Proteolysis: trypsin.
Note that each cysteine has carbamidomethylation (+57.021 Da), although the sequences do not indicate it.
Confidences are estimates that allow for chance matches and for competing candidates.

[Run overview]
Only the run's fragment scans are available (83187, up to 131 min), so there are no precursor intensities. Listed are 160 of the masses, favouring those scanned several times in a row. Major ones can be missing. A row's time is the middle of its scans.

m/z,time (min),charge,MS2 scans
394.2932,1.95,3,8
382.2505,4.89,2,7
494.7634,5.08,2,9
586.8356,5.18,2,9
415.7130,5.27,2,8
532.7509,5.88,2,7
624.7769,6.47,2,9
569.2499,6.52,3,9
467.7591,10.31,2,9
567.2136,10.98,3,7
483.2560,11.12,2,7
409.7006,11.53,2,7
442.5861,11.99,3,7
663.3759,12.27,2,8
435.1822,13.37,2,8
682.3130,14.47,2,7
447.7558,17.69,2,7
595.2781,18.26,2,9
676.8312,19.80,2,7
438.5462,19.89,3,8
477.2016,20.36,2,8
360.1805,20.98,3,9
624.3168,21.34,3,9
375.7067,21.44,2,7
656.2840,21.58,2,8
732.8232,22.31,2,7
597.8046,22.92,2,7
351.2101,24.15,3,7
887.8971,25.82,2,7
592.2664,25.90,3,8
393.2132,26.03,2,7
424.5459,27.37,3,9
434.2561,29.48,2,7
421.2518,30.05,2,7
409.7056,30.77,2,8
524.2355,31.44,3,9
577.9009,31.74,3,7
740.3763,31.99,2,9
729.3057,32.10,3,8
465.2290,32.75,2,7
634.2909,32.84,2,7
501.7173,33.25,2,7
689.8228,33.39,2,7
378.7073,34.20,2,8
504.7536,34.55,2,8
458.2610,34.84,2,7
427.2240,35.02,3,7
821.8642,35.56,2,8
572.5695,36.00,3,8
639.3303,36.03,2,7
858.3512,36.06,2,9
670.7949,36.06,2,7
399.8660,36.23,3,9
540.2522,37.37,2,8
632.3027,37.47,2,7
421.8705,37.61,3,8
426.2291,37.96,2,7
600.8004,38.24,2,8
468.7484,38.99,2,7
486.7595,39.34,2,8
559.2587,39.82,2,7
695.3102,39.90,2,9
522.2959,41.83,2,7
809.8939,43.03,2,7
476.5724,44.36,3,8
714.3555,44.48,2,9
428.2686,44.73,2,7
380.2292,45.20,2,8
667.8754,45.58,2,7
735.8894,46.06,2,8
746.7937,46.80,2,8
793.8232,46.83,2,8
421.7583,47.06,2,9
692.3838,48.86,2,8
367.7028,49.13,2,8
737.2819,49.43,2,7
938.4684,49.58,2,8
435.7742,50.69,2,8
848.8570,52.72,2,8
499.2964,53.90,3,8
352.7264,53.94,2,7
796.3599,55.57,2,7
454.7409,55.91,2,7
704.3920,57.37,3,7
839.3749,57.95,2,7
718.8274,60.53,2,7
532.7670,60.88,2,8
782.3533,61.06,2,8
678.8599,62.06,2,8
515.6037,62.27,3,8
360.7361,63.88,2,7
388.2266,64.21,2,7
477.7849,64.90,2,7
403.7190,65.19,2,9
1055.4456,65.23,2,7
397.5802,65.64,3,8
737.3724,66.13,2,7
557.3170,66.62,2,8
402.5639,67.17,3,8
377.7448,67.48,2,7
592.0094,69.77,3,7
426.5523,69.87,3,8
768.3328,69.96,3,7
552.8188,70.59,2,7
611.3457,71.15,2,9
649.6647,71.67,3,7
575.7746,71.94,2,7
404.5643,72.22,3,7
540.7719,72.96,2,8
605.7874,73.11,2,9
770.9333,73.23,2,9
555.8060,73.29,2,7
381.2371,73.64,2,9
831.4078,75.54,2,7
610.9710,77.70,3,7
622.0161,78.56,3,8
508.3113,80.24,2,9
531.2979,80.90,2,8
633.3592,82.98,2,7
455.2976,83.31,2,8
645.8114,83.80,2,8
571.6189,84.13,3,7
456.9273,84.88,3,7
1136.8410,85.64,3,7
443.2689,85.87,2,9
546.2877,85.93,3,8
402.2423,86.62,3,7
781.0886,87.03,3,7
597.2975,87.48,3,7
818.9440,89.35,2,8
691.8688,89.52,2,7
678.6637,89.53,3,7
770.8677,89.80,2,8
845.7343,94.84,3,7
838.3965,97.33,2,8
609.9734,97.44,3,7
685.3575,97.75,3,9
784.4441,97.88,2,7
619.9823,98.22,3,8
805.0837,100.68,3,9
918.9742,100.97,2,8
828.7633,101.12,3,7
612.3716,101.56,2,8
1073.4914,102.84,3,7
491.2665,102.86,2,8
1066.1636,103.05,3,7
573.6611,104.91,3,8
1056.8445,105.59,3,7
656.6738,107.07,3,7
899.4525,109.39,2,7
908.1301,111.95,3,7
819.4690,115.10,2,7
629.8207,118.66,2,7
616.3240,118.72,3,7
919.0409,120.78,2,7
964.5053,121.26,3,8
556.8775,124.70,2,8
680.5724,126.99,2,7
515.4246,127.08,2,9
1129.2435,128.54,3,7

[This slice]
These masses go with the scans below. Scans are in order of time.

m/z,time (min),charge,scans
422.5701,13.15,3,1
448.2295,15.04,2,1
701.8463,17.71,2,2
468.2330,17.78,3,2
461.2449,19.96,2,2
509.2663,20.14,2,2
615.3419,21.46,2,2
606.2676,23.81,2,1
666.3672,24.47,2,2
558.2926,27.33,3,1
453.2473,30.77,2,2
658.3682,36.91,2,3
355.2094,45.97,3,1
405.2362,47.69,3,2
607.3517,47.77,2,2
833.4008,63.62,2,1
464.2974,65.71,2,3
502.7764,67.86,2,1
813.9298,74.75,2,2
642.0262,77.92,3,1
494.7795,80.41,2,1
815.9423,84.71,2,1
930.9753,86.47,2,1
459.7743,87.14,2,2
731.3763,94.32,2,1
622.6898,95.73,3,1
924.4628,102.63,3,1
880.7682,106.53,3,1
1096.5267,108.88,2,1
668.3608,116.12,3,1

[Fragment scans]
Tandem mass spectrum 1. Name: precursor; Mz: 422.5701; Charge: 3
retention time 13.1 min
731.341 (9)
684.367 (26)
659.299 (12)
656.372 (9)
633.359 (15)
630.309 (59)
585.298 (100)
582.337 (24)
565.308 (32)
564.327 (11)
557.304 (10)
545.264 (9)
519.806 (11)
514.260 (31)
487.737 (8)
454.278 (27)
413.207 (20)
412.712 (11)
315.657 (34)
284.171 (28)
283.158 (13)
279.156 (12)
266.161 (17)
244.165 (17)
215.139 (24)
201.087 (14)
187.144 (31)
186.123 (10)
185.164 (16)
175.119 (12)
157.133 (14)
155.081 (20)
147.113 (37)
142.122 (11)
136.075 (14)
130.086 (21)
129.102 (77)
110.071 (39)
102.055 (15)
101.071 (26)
Identified fragments:
y1: 147.113
y2: 284.171
y4: 454.278
y5: 582.337
b4: 514.260
b5: 585.298
b6: 684.367
y1-18: 129.102
y1-17: 130.086
y2-18: 266.161
y5-17: 565.308
y5-17(2+): 283.158
a5: 557.304
a6: 656.372
internal EA: 201.087
immonium Q: 101.071
immonium E: 102.055
immonium H: 110.071
Likeliest peptide: VREEAVQAVHK
Match confidence: 99%
Alternative assignments: none in contention

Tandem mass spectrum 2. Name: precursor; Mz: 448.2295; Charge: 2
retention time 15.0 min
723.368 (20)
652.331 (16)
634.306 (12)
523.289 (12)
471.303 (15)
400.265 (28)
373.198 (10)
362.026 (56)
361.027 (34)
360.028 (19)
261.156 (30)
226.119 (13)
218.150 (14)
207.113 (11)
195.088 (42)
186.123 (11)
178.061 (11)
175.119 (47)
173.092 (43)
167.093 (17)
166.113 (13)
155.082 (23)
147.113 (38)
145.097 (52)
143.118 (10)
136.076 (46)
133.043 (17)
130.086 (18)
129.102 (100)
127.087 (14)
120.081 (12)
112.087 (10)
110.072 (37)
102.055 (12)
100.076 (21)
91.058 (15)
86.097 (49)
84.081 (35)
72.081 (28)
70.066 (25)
Identified fragments:
y1: 147.113
y2: 218.150
y5: 523.289
y6: 652.331
y7: 723.368
b2: 173.092
y1-18: 129.102
y1-17: 130.086
b2-18: 155.082
b3-18: 226.119
a2: 145.097
immonium K-17: 84.081
immonium E: 102.055
immonium Y: 136.076
Likeliest peptide: ATAEAYAAK
Match confidence: 99%
Alternative assignments: none in contention

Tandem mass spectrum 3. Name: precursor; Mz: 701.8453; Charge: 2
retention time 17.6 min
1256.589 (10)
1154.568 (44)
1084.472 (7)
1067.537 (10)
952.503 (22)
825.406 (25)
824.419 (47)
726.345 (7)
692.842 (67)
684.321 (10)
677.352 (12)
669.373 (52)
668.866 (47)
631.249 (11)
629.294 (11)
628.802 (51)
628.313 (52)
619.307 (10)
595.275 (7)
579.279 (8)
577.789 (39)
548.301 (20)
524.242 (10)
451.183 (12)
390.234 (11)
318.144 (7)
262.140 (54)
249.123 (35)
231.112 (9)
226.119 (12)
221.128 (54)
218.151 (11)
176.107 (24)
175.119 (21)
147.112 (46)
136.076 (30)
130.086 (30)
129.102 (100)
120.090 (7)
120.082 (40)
Identified fragments:
y1: 147.112
y2: 262.140
y3: 390.234
y5: 548.301
y6: 677.352
y7: 824.419
y8: 952.503
y9: 1067.537
y10: 1154.568
y10(2+): 577.789
y11(2+): 628.313
b2: 249.123
b4: 451.183
b5: 579.279
b6: 726.345
b11: 1256.589
b11(2+): 628.802
y1-18: 129.102
y1-17: 130.086
y11-18(2+): 619.307
b2-18: 231.112
b3-18: 318.144
a2: 221.128
prec-18(2+): 692.842
immonium F: 120.082
Likeliest peptide: FTSDKFESAKDK
Match confidence: 99%
Alternative assignments: none in contention

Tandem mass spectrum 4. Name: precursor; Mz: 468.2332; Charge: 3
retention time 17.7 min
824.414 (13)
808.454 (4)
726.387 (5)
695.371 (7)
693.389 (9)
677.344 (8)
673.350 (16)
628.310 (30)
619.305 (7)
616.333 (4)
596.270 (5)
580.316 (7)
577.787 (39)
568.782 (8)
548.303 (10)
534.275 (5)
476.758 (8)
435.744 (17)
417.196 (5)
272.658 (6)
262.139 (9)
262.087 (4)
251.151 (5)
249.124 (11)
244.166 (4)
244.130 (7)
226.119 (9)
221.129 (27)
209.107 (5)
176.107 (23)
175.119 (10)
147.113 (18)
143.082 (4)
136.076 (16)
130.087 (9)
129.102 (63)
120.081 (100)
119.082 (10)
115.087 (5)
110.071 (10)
Same neutral mass as scan 3, in a different charge state and at about the same time. Shared peaks include scan 3's b2, y1, y2, y5, y6, y7, y10(2+) and y11(2+).
Identified fragments:
y1: 147.113
y2: 262.139
y5: 548.303
y6: 677.344
y7: 824.414
y8(2+): 476.758
y9(2+): 534.275
y10(2+): 577.787
y11(2+): 628.310
b2: 249.124
y1-18: 129.102
y1-17: 130.087
y2-18: 244.130
y10-18(2+): 568.782
y11-18(2+): 619.305
a2: 221.129
immonium F: 120.081
Likeliest peptide: FTSDKFESAKDK
Match confidence: 99%
Alternative assignments: none in contention

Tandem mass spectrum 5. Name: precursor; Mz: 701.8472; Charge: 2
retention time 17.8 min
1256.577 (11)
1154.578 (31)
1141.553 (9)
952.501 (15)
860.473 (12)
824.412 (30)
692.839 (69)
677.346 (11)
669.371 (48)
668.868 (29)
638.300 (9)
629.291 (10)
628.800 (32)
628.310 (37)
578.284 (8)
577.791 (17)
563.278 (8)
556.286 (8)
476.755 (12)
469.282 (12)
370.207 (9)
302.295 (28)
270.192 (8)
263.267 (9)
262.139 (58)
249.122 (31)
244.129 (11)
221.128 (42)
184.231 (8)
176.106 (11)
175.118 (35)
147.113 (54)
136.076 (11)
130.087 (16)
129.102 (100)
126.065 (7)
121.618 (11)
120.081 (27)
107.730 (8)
The same neutral mass as scan 4, at another charge and at about the same time. Recurring here: that scan's b2, y1, y2, y6, y7, y8(2+), y10(2+) and y11(2+).
Identified fragments:
y1: 147.113
y2: 262.139
y6: 677.346
y7: 824.412
y8: 952.501
y8(2+): 476.755
y10: 1154.578
y10(2+): 577.791
y11(2+): 628.310
b2: 249.122
b10: 1141.553
b11: 1256.577
b11(2+): 628.800
y1-18: 129.102
y1-17: 130.087
y2-18: 244.129
a2: 221.128
prec-18(2+): 692.839
immonium F: 120.081
Likeliest peptide: FTSDKFESAKDK
Match confidence: 99%
Alternative assignments: none in contention

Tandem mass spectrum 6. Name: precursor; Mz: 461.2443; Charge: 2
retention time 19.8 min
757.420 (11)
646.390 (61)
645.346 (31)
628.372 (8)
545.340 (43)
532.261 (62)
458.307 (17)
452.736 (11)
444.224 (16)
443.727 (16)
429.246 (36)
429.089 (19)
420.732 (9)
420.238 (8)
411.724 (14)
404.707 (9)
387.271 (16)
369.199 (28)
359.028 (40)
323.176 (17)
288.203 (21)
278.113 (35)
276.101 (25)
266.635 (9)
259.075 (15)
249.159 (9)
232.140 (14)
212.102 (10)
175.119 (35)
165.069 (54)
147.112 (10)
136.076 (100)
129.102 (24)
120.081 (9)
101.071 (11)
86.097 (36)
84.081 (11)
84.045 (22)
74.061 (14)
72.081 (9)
Identified fragments:
y1: 175.119
y2: 288.203
y3: 387.271
y4: 458.307
y5: 545.340
y6: 646.390
b2: 276.101
y6-18: 628.372
y7-17: 757.420
b2-64: 212.102
b2-17: 259.075
prec-64(2+): 429.246
prec-17(2+): 452.736
immonium V: 72.081
immonium T: 74.061
immonium Q-17: 84.045
immonium L/I: 86.097
immonium Q: 101.071
Likeliest peptide: M[Oxidation]QTSAVIR
Match confidence: 99%
Alternative assignments: none in contention
Looks chimeric with: GGYLYHGR (2+), giving y2 232.140, b3 278.113, y3 369.199, y4 532.261, y5 645.346

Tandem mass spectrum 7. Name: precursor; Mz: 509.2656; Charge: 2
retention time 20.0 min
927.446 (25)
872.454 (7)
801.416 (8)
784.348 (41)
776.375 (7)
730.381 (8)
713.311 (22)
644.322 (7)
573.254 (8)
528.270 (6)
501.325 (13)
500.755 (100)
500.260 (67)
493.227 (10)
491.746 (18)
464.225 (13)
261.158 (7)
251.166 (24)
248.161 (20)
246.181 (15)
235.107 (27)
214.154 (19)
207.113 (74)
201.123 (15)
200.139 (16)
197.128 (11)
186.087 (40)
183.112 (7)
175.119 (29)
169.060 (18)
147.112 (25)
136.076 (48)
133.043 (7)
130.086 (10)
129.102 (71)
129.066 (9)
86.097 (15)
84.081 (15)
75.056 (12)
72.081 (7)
Identified fragments:
y1: 175.119
y4: 501.325
y4(2+): 251.166
y6: 776.375
y7-17: 872.454
a2: 214.154
prec-18(2+): 500.260
prec-17(2+): 500.755
immonium L/I: 86.097
immonium C(cam): 133.043
Likeliest peptide: QICDIGRR
Match confidence: 90%
Alternative assignments: none in contention

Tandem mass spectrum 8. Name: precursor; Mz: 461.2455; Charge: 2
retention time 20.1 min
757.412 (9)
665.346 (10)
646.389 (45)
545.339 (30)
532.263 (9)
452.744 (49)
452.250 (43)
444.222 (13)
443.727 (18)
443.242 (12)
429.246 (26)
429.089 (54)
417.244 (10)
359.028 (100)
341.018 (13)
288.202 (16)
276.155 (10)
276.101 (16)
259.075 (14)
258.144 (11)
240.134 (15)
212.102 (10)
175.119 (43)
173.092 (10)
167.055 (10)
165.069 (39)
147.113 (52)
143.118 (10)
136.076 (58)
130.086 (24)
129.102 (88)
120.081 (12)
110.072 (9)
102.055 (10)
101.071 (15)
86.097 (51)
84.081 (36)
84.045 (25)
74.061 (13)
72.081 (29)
Same precursor as scan 6 and at about the same time. Recurring here: scan 6's b2, y1, y2, y5 and y6.
Identified fragments:
y1: 175.119
y2: 288.202
y5: 545.339
y6: 646.389
b2: 276.101
y7-17: 757.412
b2-64: 212.102
b2-17: 259.075
prec-64(2+): 429.246
internal SAV-18: 240.134
internal SAV: 258.144
immonium V: 72.081
immonium T: 74.061
immonium Q-17: 84.045
immonium L/I: 86.097
immonium Q: 101.071
Likeliest peptide: M[Oxidation]QTSAVIR
Match confidence: 98%
Alternative assignments: none in contention

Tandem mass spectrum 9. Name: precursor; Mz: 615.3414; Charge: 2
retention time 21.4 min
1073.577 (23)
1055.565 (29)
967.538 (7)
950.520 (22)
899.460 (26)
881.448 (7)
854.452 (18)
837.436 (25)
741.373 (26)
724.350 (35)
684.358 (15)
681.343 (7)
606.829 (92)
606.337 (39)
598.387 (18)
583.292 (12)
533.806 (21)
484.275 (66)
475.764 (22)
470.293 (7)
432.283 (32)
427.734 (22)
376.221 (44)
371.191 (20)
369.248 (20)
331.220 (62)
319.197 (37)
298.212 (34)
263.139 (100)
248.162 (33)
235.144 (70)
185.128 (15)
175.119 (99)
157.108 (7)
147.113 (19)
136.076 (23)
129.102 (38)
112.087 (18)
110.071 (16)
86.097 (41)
Identified fragments:
y1: 175.119
y2: 331.220
y5: 684.358
y6: 741.373
y6(2+): 371.191
y7: 854.452
y7(2+): 427.734
y8: 967.538
y8(2+): 484.275
y9(2+): 533.806
b2: 263.139
b3: 376.221
b8: 899.460
b9: 1055.565
y1-18: 157.108
y6-17: 724.350
y7-17: 837.436
y8-17: 950.520
y8-17(2+): 475.764
b8-18: 881.448
a2: 235.144
prec-18(2+): 606.337
prec-17(2+): 606.829
immonium L/I: 86.097
immonium H: 110.071
immonium R-17: 112.087
immonium Y: 136.076
Likeliest peptide: YVIIGHSERR
Match confidence: 50%
Alternative assignments: YVILGHSERR (50%)

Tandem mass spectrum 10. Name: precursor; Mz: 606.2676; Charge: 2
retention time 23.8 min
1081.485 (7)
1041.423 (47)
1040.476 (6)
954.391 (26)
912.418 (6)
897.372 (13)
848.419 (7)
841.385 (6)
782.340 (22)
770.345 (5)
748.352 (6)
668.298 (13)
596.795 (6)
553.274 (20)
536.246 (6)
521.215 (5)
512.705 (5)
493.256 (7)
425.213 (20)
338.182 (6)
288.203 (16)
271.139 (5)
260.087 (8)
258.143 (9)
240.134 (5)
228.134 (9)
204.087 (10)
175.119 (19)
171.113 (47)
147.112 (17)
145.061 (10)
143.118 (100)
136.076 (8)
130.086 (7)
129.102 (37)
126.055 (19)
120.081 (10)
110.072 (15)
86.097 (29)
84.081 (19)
Identified fragments:
y1: 175.119
y2: 338.182
y3: 425.213
y4: 553.274
y5: 668.298
y6: 782.340
y7: 897.372
y8: 954.391
y9: 1041.423
y9(2+): 521.215
b2: 171.113
b3: 258.143
y4-17: 536.246
y9-17(2+): 512.705
b3-18: 240.134
a2: 143.118
internal SG: 145.061
internal SGD: 260.087
immonium L/I: 86.097
immonium Y: 136.076
Likeliest peptide: GLSGDNDQSYR
Match confidence: 99%
Alternative assignments: none in contention

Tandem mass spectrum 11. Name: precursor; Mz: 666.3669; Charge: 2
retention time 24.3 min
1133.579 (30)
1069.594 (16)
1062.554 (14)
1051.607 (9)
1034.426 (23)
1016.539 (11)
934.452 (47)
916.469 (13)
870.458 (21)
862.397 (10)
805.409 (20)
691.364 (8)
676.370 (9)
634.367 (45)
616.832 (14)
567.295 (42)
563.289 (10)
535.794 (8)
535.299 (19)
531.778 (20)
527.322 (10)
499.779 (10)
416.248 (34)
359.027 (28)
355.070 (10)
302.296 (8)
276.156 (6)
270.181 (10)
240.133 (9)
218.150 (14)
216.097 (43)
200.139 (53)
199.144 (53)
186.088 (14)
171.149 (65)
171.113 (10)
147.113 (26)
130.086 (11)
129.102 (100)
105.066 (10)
Identified fragments:
y1: 147.113
y2: 218.150
y4: 416.248
y5: 563.289
y6: 676.370
y7: 805.409
y8: 934.452
y9: 1062.554
y9(2+): 531.778
y10: 1133.579
y10(2+): 567.295
y11(2+): 616.832
b2: 199.144
b3: 270.181
b5: 527.322
b8: 916.469
y1-18: 129.102
y1-17: 130.086
y2-18: 200.139
y8-64: 870.458
y9-64(2+): 499.779
y10-64: 1069.594
y10-64(2+): 535.299
a2: 171.149
prec-64(2+): 634.367
internal VA: 171.113
Likeliest peptide: VVAKEELM[Oxidation]PTAK
Match confidence: 99%
Alternative assignments: none in contention

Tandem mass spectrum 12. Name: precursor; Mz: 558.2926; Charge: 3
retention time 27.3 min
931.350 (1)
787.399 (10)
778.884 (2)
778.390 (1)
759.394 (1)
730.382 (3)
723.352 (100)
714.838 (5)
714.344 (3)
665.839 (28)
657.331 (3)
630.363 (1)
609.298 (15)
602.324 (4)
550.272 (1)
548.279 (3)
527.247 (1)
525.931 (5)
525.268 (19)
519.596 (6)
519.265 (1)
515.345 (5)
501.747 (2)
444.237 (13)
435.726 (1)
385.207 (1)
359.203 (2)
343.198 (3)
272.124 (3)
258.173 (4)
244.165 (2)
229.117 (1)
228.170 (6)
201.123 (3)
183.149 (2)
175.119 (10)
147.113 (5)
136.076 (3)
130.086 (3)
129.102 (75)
Identified fragments:
y1: 175.119
y4: 515.345
y4(2+): 258.173
y5: 630.363
y7(2+): 444.237
y8(2+): 501.747
y10(2+): 609.298
y11(2+): 665.839
y12(2+): 723.352
y13(2+): 787.399
y13(3+): 525.268
b2: 228.170
b3: 343.198
y7-17(2+): 435.726
y11-17(2+): 657.331
y12-18(2+): 714.344
y12-17(2+): 714.838
y13-18(2+): 778.390
y13-17(2+): 778.884
internal DL-28: 201.123
internal DL: 229.117
Likeliest peptide: VKDLTNDQEDAIRR
Match confidence: 99%
Alternative assignments: none in contention

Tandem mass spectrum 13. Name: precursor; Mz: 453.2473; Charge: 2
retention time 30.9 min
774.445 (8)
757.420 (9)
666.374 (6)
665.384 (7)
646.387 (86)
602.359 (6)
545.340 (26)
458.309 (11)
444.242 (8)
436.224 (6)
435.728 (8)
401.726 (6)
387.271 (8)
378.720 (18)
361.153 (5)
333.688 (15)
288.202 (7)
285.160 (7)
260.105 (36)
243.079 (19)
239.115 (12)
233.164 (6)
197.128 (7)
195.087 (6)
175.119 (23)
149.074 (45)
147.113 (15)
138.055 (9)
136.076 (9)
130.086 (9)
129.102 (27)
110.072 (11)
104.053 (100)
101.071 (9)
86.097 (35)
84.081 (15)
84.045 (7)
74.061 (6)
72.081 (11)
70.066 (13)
Relative to scan 6, this peptide measures about 15.99 Da lighter. The peaks in common include that scan's y1, y2, y3, y4, y5 and y6. Shifted by that mass: that scan's b2 to 260.105.
Identified fragments:
y1: 175.119
y2: 288.202
y3: 387.271
y4: 458.309
y5: 545.340
y6: 646.387
y7: 774.445
b2: 260.105
b3: 361.153
y7-17: 757.420
y7-18(2+): 378.720
b2-17: 243.079
prec-18(2+): 444.242
immonium V: 72.081
immonium T: 74.061
immonium Q-17: 84.045
immonium L/I: 86.097
immonium Q: 101.071
immonium M: 104.053
Likeliest peptide: MQTSAVIR
Match confidence: 99%
Alternative assignments: none in contention

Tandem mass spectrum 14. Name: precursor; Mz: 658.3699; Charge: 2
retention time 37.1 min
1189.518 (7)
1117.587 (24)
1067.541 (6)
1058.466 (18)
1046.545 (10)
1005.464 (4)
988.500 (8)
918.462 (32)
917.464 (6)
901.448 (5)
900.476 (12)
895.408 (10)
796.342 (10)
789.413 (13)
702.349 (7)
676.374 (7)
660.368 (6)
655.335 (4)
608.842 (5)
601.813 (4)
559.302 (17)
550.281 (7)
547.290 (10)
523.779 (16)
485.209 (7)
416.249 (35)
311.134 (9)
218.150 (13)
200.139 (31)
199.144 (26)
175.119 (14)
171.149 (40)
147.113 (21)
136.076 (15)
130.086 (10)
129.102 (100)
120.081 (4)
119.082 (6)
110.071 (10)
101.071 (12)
Against scan 11, this peptide measures about 15.99 Da lighter. Shared peaks include scan 11's b2, y1, y2 and y4. Moved by the same mass: that scan's b8 to 900.476, y5 to 547.290, y6 to 660.368, y7 to 789.413, y8 to 918.462.
Identified fragments:
y1: 147.113
y2: 218.150
y4: 416.249
y5: 547.290
y6: 660.368
y7: 789.413
y8: 918.462
y9: 1046.545
y9(2+): 523.779
y10: 1117.587
y10(2+): 559.302
y11(2+): 608.842
b2: 199.144
b8: 900.476
y1-18: 129.102
y1-17: 130.086
y2-18: 200.139
y8-17: 901.448
a2: 171.149
Likeliest peptide: VVAKEELMPTAK
Match confidence: 99%
Alternative assignments: none in contention

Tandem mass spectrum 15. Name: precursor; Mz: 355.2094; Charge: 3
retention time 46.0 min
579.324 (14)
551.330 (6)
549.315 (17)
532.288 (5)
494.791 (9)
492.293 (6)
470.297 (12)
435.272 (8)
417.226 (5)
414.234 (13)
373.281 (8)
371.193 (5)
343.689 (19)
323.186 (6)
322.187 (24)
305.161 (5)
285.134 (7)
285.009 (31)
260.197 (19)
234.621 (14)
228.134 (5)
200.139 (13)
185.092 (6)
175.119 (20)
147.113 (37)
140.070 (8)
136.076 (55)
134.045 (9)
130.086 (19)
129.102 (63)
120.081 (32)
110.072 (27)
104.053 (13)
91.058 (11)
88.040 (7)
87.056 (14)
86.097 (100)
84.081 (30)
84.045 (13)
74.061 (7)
Identified fragments:
y1: 147.113
y1(2+): 74.061
y2: 260.197
y3: 373.281
b2: 200.139
b4: 414.234
y1-18: 129.102
y1-17: 130.086
y4-17: 470.297
immonium K-17: 84.081
immonium L/I: 86.097
immonium N: 87.056
immonium D: 88.040
immonium Y: 136.076
Likeliest peptide: AKVDYNLLK
Match confidence: 99%
Alternative assignments: none in contention

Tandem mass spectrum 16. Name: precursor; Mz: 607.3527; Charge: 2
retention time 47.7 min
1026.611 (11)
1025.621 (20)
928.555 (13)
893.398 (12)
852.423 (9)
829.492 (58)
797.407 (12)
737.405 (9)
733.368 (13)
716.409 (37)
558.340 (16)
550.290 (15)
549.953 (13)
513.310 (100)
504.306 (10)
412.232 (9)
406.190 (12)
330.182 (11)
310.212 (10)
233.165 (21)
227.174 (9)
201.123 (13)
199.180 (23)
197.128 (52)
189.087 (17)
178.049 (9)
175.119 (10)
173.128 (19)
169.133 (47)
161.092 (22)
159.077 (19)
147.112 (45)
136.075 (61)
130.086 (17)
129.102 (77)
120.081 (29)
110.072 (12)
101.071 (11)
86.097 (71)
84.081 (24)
Identified fragments:
y1: 147.112
y4: 558.340
y6: 716.409
y7: 829.492
y8: 928.555
y9: 1025.621
y9(2+): 513.310
b2: 189.087
y1-18: 129.102
y1-17: 130.086
y9-18(2+): 504.306
a2: 161.092
internal GT: 159.077
internal PV-28: 169.133
internal PV: 197.128
internal PVI: 310.212
internal PWK: 412.232
immonium K-17: 84.081
immonium L/I: 86.097
Likeliest peptide: TSPVIGTPWKK
Match confidence: 99%
Alternative assignments: none in contention

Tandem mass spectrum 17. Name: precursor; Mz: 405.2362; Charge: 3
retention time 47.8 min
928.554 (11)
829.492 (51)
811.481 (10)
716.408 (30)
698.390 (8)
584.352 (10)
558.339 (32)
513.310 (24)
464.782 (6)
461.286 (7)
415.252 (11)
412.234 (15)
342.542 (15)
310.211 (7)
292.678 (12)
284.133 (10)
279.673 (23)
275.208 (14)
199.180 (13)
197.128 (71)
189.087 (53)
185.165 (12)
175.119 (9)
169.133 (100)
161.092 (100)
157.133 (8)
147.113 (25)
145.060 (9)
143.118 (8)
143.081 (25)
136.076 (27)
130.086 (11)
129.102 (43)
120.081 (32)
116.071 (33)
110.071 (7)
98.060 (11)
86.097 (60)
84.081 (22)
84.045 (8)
The same neutral mass as scan 16, in a different charge state and at about the same time. Shared peaks include scan 16's b2, y1, y4, y6, y7, y8 and y9(2+).
Identified fragments:
y1: 147.113
y2: 275.208
y3: 461.286
y4: 558.339
y4(2+): 279.673
y6: 716.408
y7: 829.492
y7(2+): 415.252
y8: 928.554
y8(2+): 464.782
y9(2+): 513.310
y9(3+): 342.542
b2: 189.087
y1-18: 129.102
y1-17: 130.086
y6-18: 698.390
y7-18: 811.481
a2: 161.092
internal PV-28: 169.133
internal PV: 197.128
internal PVI: 310.211
internal PWK: 412.234
immonium K-17: 84.081
immonium L/I: 86.097
Likeliest peptide: TSPVIGTPWKK
Match confidence: 99%
Alternative assignments: none in contention

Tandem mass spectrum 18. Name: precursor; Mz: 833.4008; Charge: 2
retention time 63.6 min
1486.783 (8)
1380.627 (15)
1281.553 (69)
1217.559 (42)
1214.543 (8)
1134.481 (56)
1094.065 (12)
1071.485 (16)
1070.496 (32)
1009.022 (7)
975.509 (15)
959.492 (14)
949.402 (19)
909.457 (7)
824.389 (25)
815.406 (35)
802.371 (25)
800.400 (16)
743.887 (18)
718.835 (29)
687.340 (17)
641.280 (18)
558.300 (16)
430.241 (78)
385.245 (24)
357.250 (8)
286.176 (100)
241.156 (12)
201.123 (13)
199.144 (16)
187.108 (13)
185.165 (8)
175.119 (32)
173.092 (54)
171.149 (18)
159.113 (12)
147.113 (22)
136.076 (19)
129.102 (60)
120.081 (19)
Identified fragments:
y1: 175.119
y4: 430.241
y5: 558.300
y6: 687.340
y7: 802.371
y8: 949.402
y10: 1134.481
y11: 1281.553
y11(2+): 641.280
y12: 1380.627
b2: 173.092
b3: 286.176
b4: 385.245
y11-64: 1217.559
a4: 357.250
prec-18(2+): 824.389
immonium F: 120.081
Likeliest peptide: TALVFGQM[Oxidation]DEQPGTR
Match confidence: 99%
Alternative assignments: none in contention

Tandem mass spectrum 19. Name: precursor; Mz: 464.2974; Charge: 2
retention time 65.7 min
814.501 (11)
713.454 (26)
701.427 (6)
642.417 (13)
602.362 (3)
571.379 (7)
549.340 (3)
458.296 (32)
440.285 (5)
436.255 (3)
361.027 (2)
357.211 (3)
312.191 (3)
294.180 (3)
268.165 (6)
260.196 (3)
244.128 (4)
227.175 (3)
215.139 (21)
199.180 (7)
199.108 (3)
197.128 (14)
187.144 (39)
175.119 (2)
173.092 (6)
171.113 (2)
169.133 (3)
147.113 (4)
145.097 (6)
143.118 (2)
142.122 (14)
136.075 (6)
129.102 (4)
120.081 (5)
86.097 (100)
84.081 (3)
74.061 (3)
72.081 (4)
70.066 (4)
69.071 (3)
Identified fragments:
y1: 147.113
y2: 260.196
y4: 458.296
y5: 571.379
y6: 642.417
y7: 713.454
y8: 814.501
b2: 215.139
b4: 357.211
y1-18: 129.102
y4-18: 440.285
b2-18: 197.128
b3-18: 268.165
b6-18: 549.340
a2: 187.144
internal TA-28: 145.097
internal PT-28: 171.113
internal TA: 173.092
internal PT: 199.108
internal TAA: 244.128
internal LPT-18: 294.180
internal LPT: 312.191
immonium P: 70.066
immonium T: 74.061
immonium K-17: 84.081
immonium L/I: 86.097
Likeliest peptide: ITAALPTIK
Match confidence: 99%
Alternative assignments: none in contention

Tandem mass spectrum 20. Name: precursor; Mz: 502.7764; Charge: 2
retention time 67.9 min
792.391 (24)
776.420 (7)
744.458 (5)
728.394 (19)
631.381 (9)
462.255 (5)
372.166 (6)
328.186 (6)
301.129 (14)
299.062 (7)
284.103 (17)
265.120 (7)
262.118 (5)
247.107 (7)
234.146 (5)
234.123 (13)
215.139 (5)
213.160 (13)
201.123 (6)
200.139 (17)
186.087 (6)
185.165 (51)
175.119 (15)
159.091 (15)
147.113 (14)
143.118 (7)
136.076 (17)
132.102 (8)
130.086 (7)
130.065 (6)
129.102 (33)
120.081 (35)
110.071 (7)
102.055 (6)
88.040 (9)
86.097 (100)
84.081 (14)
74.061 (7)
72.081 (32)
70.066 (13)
Identified fragments:
y1: 175.119
y6: 792.391
b2: 213.160
b3: 328.186
y6-64: 728.394
a2: 185.165
immonium V: 72.081
immonium L/I: 86.097
immonium D: 88.040
immonium E: 102.055
Likeliest peptide: LVDLM[Oxidation]IER
Match confidence: 90%
Alternative assignments: none in contention

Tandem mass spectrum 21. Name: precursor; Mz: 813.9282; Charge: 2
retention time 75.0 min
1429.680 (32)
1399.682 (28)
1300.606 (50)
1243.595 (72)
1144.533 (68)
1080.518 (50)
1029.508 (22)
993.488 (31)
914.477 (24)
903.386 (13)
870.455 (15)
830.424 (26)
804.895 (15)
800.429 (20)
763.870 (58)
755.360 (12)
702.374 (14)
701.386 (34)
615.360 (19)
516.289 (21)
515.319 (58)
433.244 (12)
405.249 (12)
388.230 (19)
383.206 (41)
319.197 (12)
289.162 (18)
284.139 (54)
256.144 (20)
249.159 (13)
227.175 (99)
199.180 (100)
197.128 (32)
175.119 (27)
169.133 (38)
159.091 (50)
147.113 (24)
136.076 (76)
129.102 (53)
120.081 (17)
Identified fragments: none made
Likeliest peptide: unknown
A peptide near this m/z would explain some peaks: VPWVDDNGQVQVNR (2+), giving y1 175.119, b2 197.128, y2 289.162, b3 383.206, y3 388.230, y4 516.289, y5 615.360, y8 914.477, y9 1029.508, y10 1144.533, y11 1243.595, y12 1429.680

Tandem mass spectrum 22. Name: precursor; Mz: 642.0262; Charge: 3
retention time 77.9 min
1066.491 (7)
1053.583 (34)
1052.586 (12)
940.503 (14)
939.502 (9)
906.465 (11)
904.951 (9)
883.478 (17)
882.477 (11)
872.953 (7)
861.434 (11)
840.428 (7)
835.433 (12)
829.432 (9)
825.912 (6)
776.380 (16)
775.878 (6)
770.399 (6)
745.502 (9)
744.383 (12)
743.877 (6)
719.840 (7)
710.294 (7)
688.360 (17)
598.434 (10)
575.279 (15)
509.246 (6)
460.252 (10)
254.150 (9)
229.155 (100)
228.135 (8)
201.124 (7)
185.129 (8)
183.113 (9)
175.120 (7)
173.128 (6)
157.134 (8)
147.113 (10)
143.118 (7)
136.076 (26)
Identified fragments:
y1: 147.113
y5: 598.434
y6: 745.502
b5: 509.246
b10: 1066.491
Likeliest peptide: HGNLSINSENIFPIIKK
Match confidence: 90%
Alternative assignments: none in contention

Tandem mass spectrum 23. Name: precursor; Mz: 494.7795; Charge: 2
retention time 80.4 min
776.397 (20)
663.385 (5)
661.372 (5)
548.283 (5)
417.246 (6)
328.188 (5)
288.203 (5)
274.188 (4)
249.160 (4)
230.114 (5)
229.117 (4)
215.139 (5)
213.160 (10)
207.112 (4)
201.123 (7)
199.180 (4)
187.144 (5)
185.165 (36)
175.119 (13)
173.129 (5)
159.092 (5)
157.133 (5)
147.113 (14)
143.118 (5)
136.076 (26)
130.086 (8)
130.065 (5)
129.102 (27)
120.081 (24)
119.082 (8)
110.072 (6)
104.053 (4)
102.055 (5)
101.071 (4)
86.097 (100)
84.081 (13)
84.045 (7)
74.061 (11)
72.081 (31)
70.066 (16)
Relative to scan 20, this peptide measures about 15.99 Da lighter. The peaks in common include scan 20's b2, b3 and y1. Moved by the same mass: scan 20's y6 to 776.397.
Identified fragments:
y1: 175.119
y3: 417.246
y4: 548.283
y5: 661.372
y6: 776.397
b2: 213.160
b3: 328.188
a2: 185.165
internal DL-28: 201.123
internal DL: 229.117
immonium V: 72.081
immonium E-18: 84.045
immonium L/I: 86.097
immonium E: 102.055
immonium M: 104.053
Likeliest peptide: LVDLMIER
Match confidence: 98%
Alternative assignments: none in contention

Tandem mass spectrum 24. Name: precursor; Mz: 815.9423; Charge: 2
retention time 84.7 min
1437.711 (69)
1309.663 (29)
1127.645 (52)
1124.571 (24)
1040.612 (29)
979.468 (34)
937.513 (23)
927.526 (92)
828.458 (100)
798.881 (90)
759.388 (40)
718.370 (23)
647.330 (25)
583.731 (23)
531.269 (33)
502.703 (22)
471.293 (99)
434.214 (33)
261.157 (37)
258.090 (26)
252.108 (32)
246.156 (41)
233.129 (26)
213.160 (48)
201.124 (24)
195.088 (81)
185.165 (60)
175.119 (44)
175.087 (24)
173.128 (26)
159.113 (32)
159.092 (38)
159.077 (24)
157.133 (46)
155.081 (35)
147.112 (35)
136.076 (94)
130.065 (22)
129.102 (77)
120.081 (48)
Identified fragments:
y1: 147.112
y3: 261.157
y5: 471.293
y8: 828.458
y9: 927.526
y10: 1040.612
y11: 1127.645
y1-18: 129.102
a2: 159.113
immonium Y: 136.076
Likeliest peptide: SVGPYSLVTQQPLGGK
Match confidence: 90%
Alternative assignments: none in contention

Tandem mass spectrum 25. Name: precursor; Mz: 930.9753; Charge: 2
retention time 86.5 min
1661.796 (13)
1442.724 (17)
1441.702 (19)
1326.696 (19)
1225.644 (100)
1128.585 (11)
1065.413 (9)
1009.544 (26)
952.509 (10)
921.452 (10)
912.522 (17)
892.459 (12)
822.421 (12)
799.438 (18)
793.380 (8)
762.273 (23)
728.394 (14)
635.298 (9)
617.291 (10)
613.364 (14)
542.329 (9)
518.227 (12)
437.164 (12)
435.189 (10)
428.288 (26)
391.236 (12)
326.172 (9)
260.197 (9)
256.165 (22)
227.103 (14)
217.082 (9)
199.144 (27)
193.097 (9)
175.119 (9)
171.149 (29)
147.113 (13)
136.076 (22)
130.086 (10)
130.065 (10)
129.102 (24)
Identified fragments:
y1: 147.113
y2: 260.197
y4: 428.288
y5: 542.329
y6: 613.364
y7: 728.394
y8: 799.438
y9: 912.522
y11: 1128.585
y12: 1225.644
y13: 1326.696
y14: 1441.702
y16: 1661.796
b2: 199.144
b3: 256.165
b6: 635.298
y1-18: 129.102
y1-17: 130.086
b6-18: 617.291
a2: 171.149
prec-18(2+): 921.452
internal DT: 217.082
internal VGYD: 435.189
internal GYDT: 437.164
immonium Y: 136.076
Likeliest peptide: VVGYDTPSELADANPALK isolated at M+1
Match confidence: 99%
Alternative assignments: none in contention

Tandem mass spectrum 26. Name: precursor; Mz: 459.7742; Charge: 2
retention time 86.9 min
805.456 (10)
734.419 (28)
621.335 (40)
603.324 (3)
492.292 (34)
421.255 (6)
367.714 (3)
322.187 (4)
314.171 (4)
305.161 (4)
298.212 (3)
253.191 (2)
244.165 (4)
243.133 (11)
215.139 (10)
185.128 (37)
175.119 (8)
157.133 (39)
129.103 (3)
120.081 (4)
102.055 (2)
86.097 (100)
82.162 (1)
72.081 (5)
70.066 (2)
Identified fragments:
y1: 175.119
y2: 322.187
y3: 421.255
y4: 492.292
y5: 621.335
y6: 734.419
y6(2+): 367.714
y7: 805.456
b2: 185.128
b3: 298.212
y2-17: 305.161
y5-18: 603.324
a2: 157.133
internal IE-28: 215.139
internal IE: 243.133
internal AIE: 314.171
immonium V: 72.081
immonium L/I: 86.097
immonium E: 102.055
immonium F: 120.081
Likeliest peptide: LAIEAVFR
Match confidence: 99%
Alternative assignments: none in contention

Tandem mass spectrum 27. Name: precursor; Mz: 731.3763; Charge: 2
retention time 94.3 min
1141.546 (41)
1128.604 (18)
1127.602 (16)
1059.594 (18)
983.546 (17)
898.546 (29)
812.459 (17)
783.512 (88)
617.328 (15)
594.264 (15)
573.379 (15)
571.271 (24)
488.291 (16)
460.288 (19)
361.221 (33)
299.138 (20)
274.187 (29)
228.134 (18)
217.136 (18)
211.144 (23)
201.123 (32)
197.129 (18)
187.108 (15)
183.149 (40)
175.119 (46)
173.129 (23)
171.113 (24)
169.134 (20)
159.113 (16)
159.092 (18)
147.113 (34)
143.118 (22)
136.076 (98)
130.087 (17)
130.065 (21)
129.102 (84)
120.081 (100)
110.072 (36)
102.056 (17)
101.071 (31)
Identified fragments:
y1: 175.119
y2: 274.187
y3: 361.221
y4: 460.288
y5: 573.379
y7: 783.512
y8: 898.546
immonium E: 102.056
immonium F: 120.081
Likeliest peptide: FGDNEDPLLVSVR isolated at M+1
Match confidence: 99%
Alternative assignments: none in contention

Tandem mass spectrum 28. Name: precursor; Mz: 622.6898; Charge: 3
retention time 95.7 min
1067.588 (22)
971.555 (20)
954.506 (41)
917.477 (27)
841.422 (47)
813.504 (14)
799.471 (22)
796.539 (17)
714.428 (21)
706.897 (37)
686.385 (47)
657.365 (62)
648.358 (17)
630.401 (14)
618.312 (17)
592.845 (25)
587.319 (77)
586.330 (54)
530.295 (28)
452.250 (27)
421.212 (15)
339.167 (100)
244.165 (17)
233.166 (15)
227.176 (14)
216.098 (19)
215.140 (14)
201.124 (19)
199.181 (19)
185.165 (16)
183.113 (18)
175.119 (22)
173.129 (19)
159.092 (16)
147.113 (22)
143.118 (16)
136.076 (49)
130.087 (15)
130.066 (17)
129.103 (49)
Identified fragments:
y1: 147.113
y6: 530.295
y7: 587.319
y8: 686.385
y9: 799.471
b8: 841.422
b8(2+): 421.212
b9: 954.506
b10: 1067.588
y1-18: 129.103
y1-17: 130.087
internal GTG: 216.098
immonium Y: 136.076
Likeliest peptide: THTLPAYGLLLVGPAGTGK
Match confidence: 90%
Alternative assignments: none in contention

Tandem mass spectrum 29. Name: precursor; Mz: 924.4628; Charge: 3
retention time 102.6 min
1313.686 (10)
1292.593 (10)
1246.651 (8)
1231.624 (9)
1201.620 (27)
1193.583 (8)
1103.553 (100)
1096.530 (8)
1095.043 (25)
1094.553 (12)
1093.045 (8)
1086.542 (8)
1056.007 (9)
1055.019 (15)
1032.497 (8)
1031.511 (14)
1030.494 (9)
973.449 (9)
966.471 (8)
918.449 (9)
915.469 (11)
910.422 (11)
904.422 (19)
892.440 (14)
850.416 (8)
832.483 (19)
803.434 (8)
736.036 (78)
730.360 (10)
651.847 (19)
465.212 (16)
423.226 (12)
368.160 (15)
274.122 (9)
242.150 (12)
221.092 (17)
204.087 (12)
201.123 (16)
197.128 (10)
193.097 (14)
Identified fragments:
y7: 803.434
y11(2+): 651.847
y15(2+): 892.440
y18(2+): 1055.019
y19(2+): 1103.553
y21(2+): 1201.620
b2: 221.092
b3: 368.160
b4: 465.212
y19-18(2+): 1094.553
y19-17(2+): 1095.043
a2: 193.097
internal PV: 197.128
internal LQ: 242.150
internal PPID: 423.226
Likeliest peptide: GYFPVPPIDHTQDLRDDMVANLQK isolated at M+2
Match confidence: 90%
Alternative assignments: none in contention

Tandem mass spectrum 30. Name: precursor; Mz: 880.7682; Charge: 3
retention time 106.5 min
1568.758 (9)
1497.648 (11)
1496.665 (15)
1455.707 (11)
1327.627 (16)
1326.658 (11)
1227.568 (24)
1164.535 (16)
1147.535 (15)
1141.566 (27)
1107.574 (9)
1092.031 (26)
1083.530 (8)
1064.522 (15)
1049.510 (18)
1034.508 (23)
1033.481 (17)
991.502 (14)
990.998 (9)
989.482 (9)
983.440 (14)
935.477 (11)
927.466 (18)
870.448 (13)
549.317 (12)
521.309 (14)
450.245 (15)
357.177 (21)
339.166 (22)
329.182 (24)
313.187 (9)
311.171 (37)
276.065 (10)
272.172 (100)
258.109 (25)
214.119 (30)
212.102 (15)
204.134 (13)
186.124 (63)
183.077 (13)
Identified fragments:
y2: 204.134
y5: 521.309
y8: 870.448
y9: 927.466
y10: 1064.522
y11: 1227.568
y12: 1326.658
y13: 1455.707
y14: 1568.758
y19(2+): 990.998
y20(2+): 1034.508
y21(2+): 1092.031
y22(2+): 1141.566
b3: 258.109
b4: 357.177
y2-18: 186.124
y21-17(2+): 1083.530
b2-18: 183.077
b4-18: 339.166
a4: 329.182
y19(2+) iso1: 991.502
Likeliest peptide: EAGVVDSGGQGLLEVYHGAYDGFLGK isolated at M+2
Match confidence: 99%
Alternative assignments: none in contention

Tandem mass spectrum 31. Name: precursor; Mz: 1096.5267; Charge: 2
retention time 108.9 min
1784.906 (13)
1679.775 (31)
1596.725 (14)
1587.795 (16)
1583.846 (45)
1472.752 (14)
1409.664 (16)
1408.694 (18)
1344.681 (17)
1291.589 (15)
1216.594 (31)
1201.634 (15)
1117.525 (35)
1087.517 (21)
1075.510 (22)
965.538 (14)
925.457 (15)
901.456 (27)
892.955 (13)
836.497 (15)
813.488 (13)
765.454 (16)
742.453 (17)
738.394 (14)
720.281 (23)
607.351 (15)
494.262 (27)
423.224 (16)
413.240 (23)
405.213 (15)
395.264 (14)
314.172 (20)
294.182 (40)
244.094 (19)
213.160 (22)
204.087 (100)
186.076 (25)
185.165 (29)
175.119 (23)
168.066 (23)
Identified fragments:
y2: 294.182
y3: 423.224
y4: 494.262
y5: 607.351
y6: 738.394
y7: 901.456
y9: 1117.525
y10: 1216.594
y11: 1344.681
y13: 1587.795
y15(2+): 925.457
b7: 720.281
y3-18: 405.213
prec-18(2+): 1087.517
internal LAE: 314.172
Likeliest peptide: LGGDDFDKKVTDYMLAEFK
Match confidence: 90%
Alternative assignments: none in contention

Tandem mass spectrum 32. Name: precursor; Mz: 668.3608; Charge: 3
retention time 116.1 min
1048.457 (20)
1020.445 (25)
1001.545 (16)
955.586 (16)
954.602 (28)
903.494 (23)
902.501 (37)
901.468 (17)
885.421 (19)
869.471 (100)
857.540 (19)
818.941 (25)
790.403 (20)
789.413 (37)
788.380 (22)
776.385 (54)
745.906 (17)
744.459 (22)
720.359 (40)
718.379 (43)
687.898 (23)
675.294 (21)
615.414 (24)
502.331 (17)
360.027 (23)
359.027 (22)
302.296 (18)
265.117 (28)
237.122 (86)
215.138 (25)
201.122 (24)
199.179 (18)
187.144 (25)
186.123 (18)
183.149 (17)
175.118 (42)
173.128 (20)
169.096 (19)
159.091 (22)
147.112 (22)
Identified fragments:
y1: 147.112
y6: 718.379
y7: 789.413
y8: 902.501
b6: 675.294
b7: 788.380
Likeliest peptide: MACLAQLVNVIAPIMTEK isolated at M+1
Match confidence: 90%
Alternative assignments: none in contention

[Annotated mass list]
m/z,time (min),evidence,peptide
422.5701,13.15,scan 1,VREEAVQAVHK
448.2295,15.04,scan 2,ATAEAYAAK
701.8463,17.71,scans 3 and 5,FTSDKFESAKDK
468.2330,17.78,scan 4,FTSDKFESAKDK
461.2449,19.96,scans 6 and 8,M[Oxidation]QTSAVIR
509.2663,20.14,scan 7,QICDIGRR
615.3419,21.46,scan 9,YVIIGHSERR (I or L uncertain)
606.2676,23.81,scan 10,GLSGDNDQSYR
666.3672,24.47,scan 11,VVAKEELM[Oxidation]PTAK
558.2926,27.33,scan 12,VKDLTNDQEDAIRR
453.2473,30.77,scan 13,MQTSAVIR
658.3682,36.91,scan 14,VVAKEELMPTAK
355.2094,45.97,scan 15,AKVDYNLLK
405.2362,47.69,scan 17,TSPVIGTPWKK
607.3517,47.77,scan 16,TSPVIGTPWKK
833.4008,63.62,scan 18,TALVFGQM[Oxidation]DEQPGTR
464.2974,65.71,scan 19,ITAALPTIK
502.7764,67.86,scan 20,LVDLM[Oxidation]IER
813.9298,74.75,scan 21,unknown
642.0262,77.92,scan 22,HGNLSINSENIFPIIKK
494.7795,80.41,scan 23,LVDLMIER
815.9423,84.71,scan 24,SVGPYSLVTQQPLGGK
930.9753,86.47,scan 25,VVGYDTPSELADANPALK isolated at M+1
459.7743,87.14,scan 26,LAIEAVFR
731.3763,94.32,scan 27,FGDNEDPLLVSVR isolated at M+1
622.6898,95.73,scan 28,THTLPAYGLLLVGPAGTGK
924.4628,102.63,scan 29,GYFPVPPIDHTQDLRDDMVANLQK isolated at M+2
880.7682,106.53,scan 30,EAGVVDSGGQGLLEVYHGAYDGFLGK isolated at M+2
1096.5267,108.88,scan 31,LGGDDFDKKVTDYMLAEFK
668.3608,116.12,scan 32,MACLAQLVNVIAPIMTEK isolated at M+1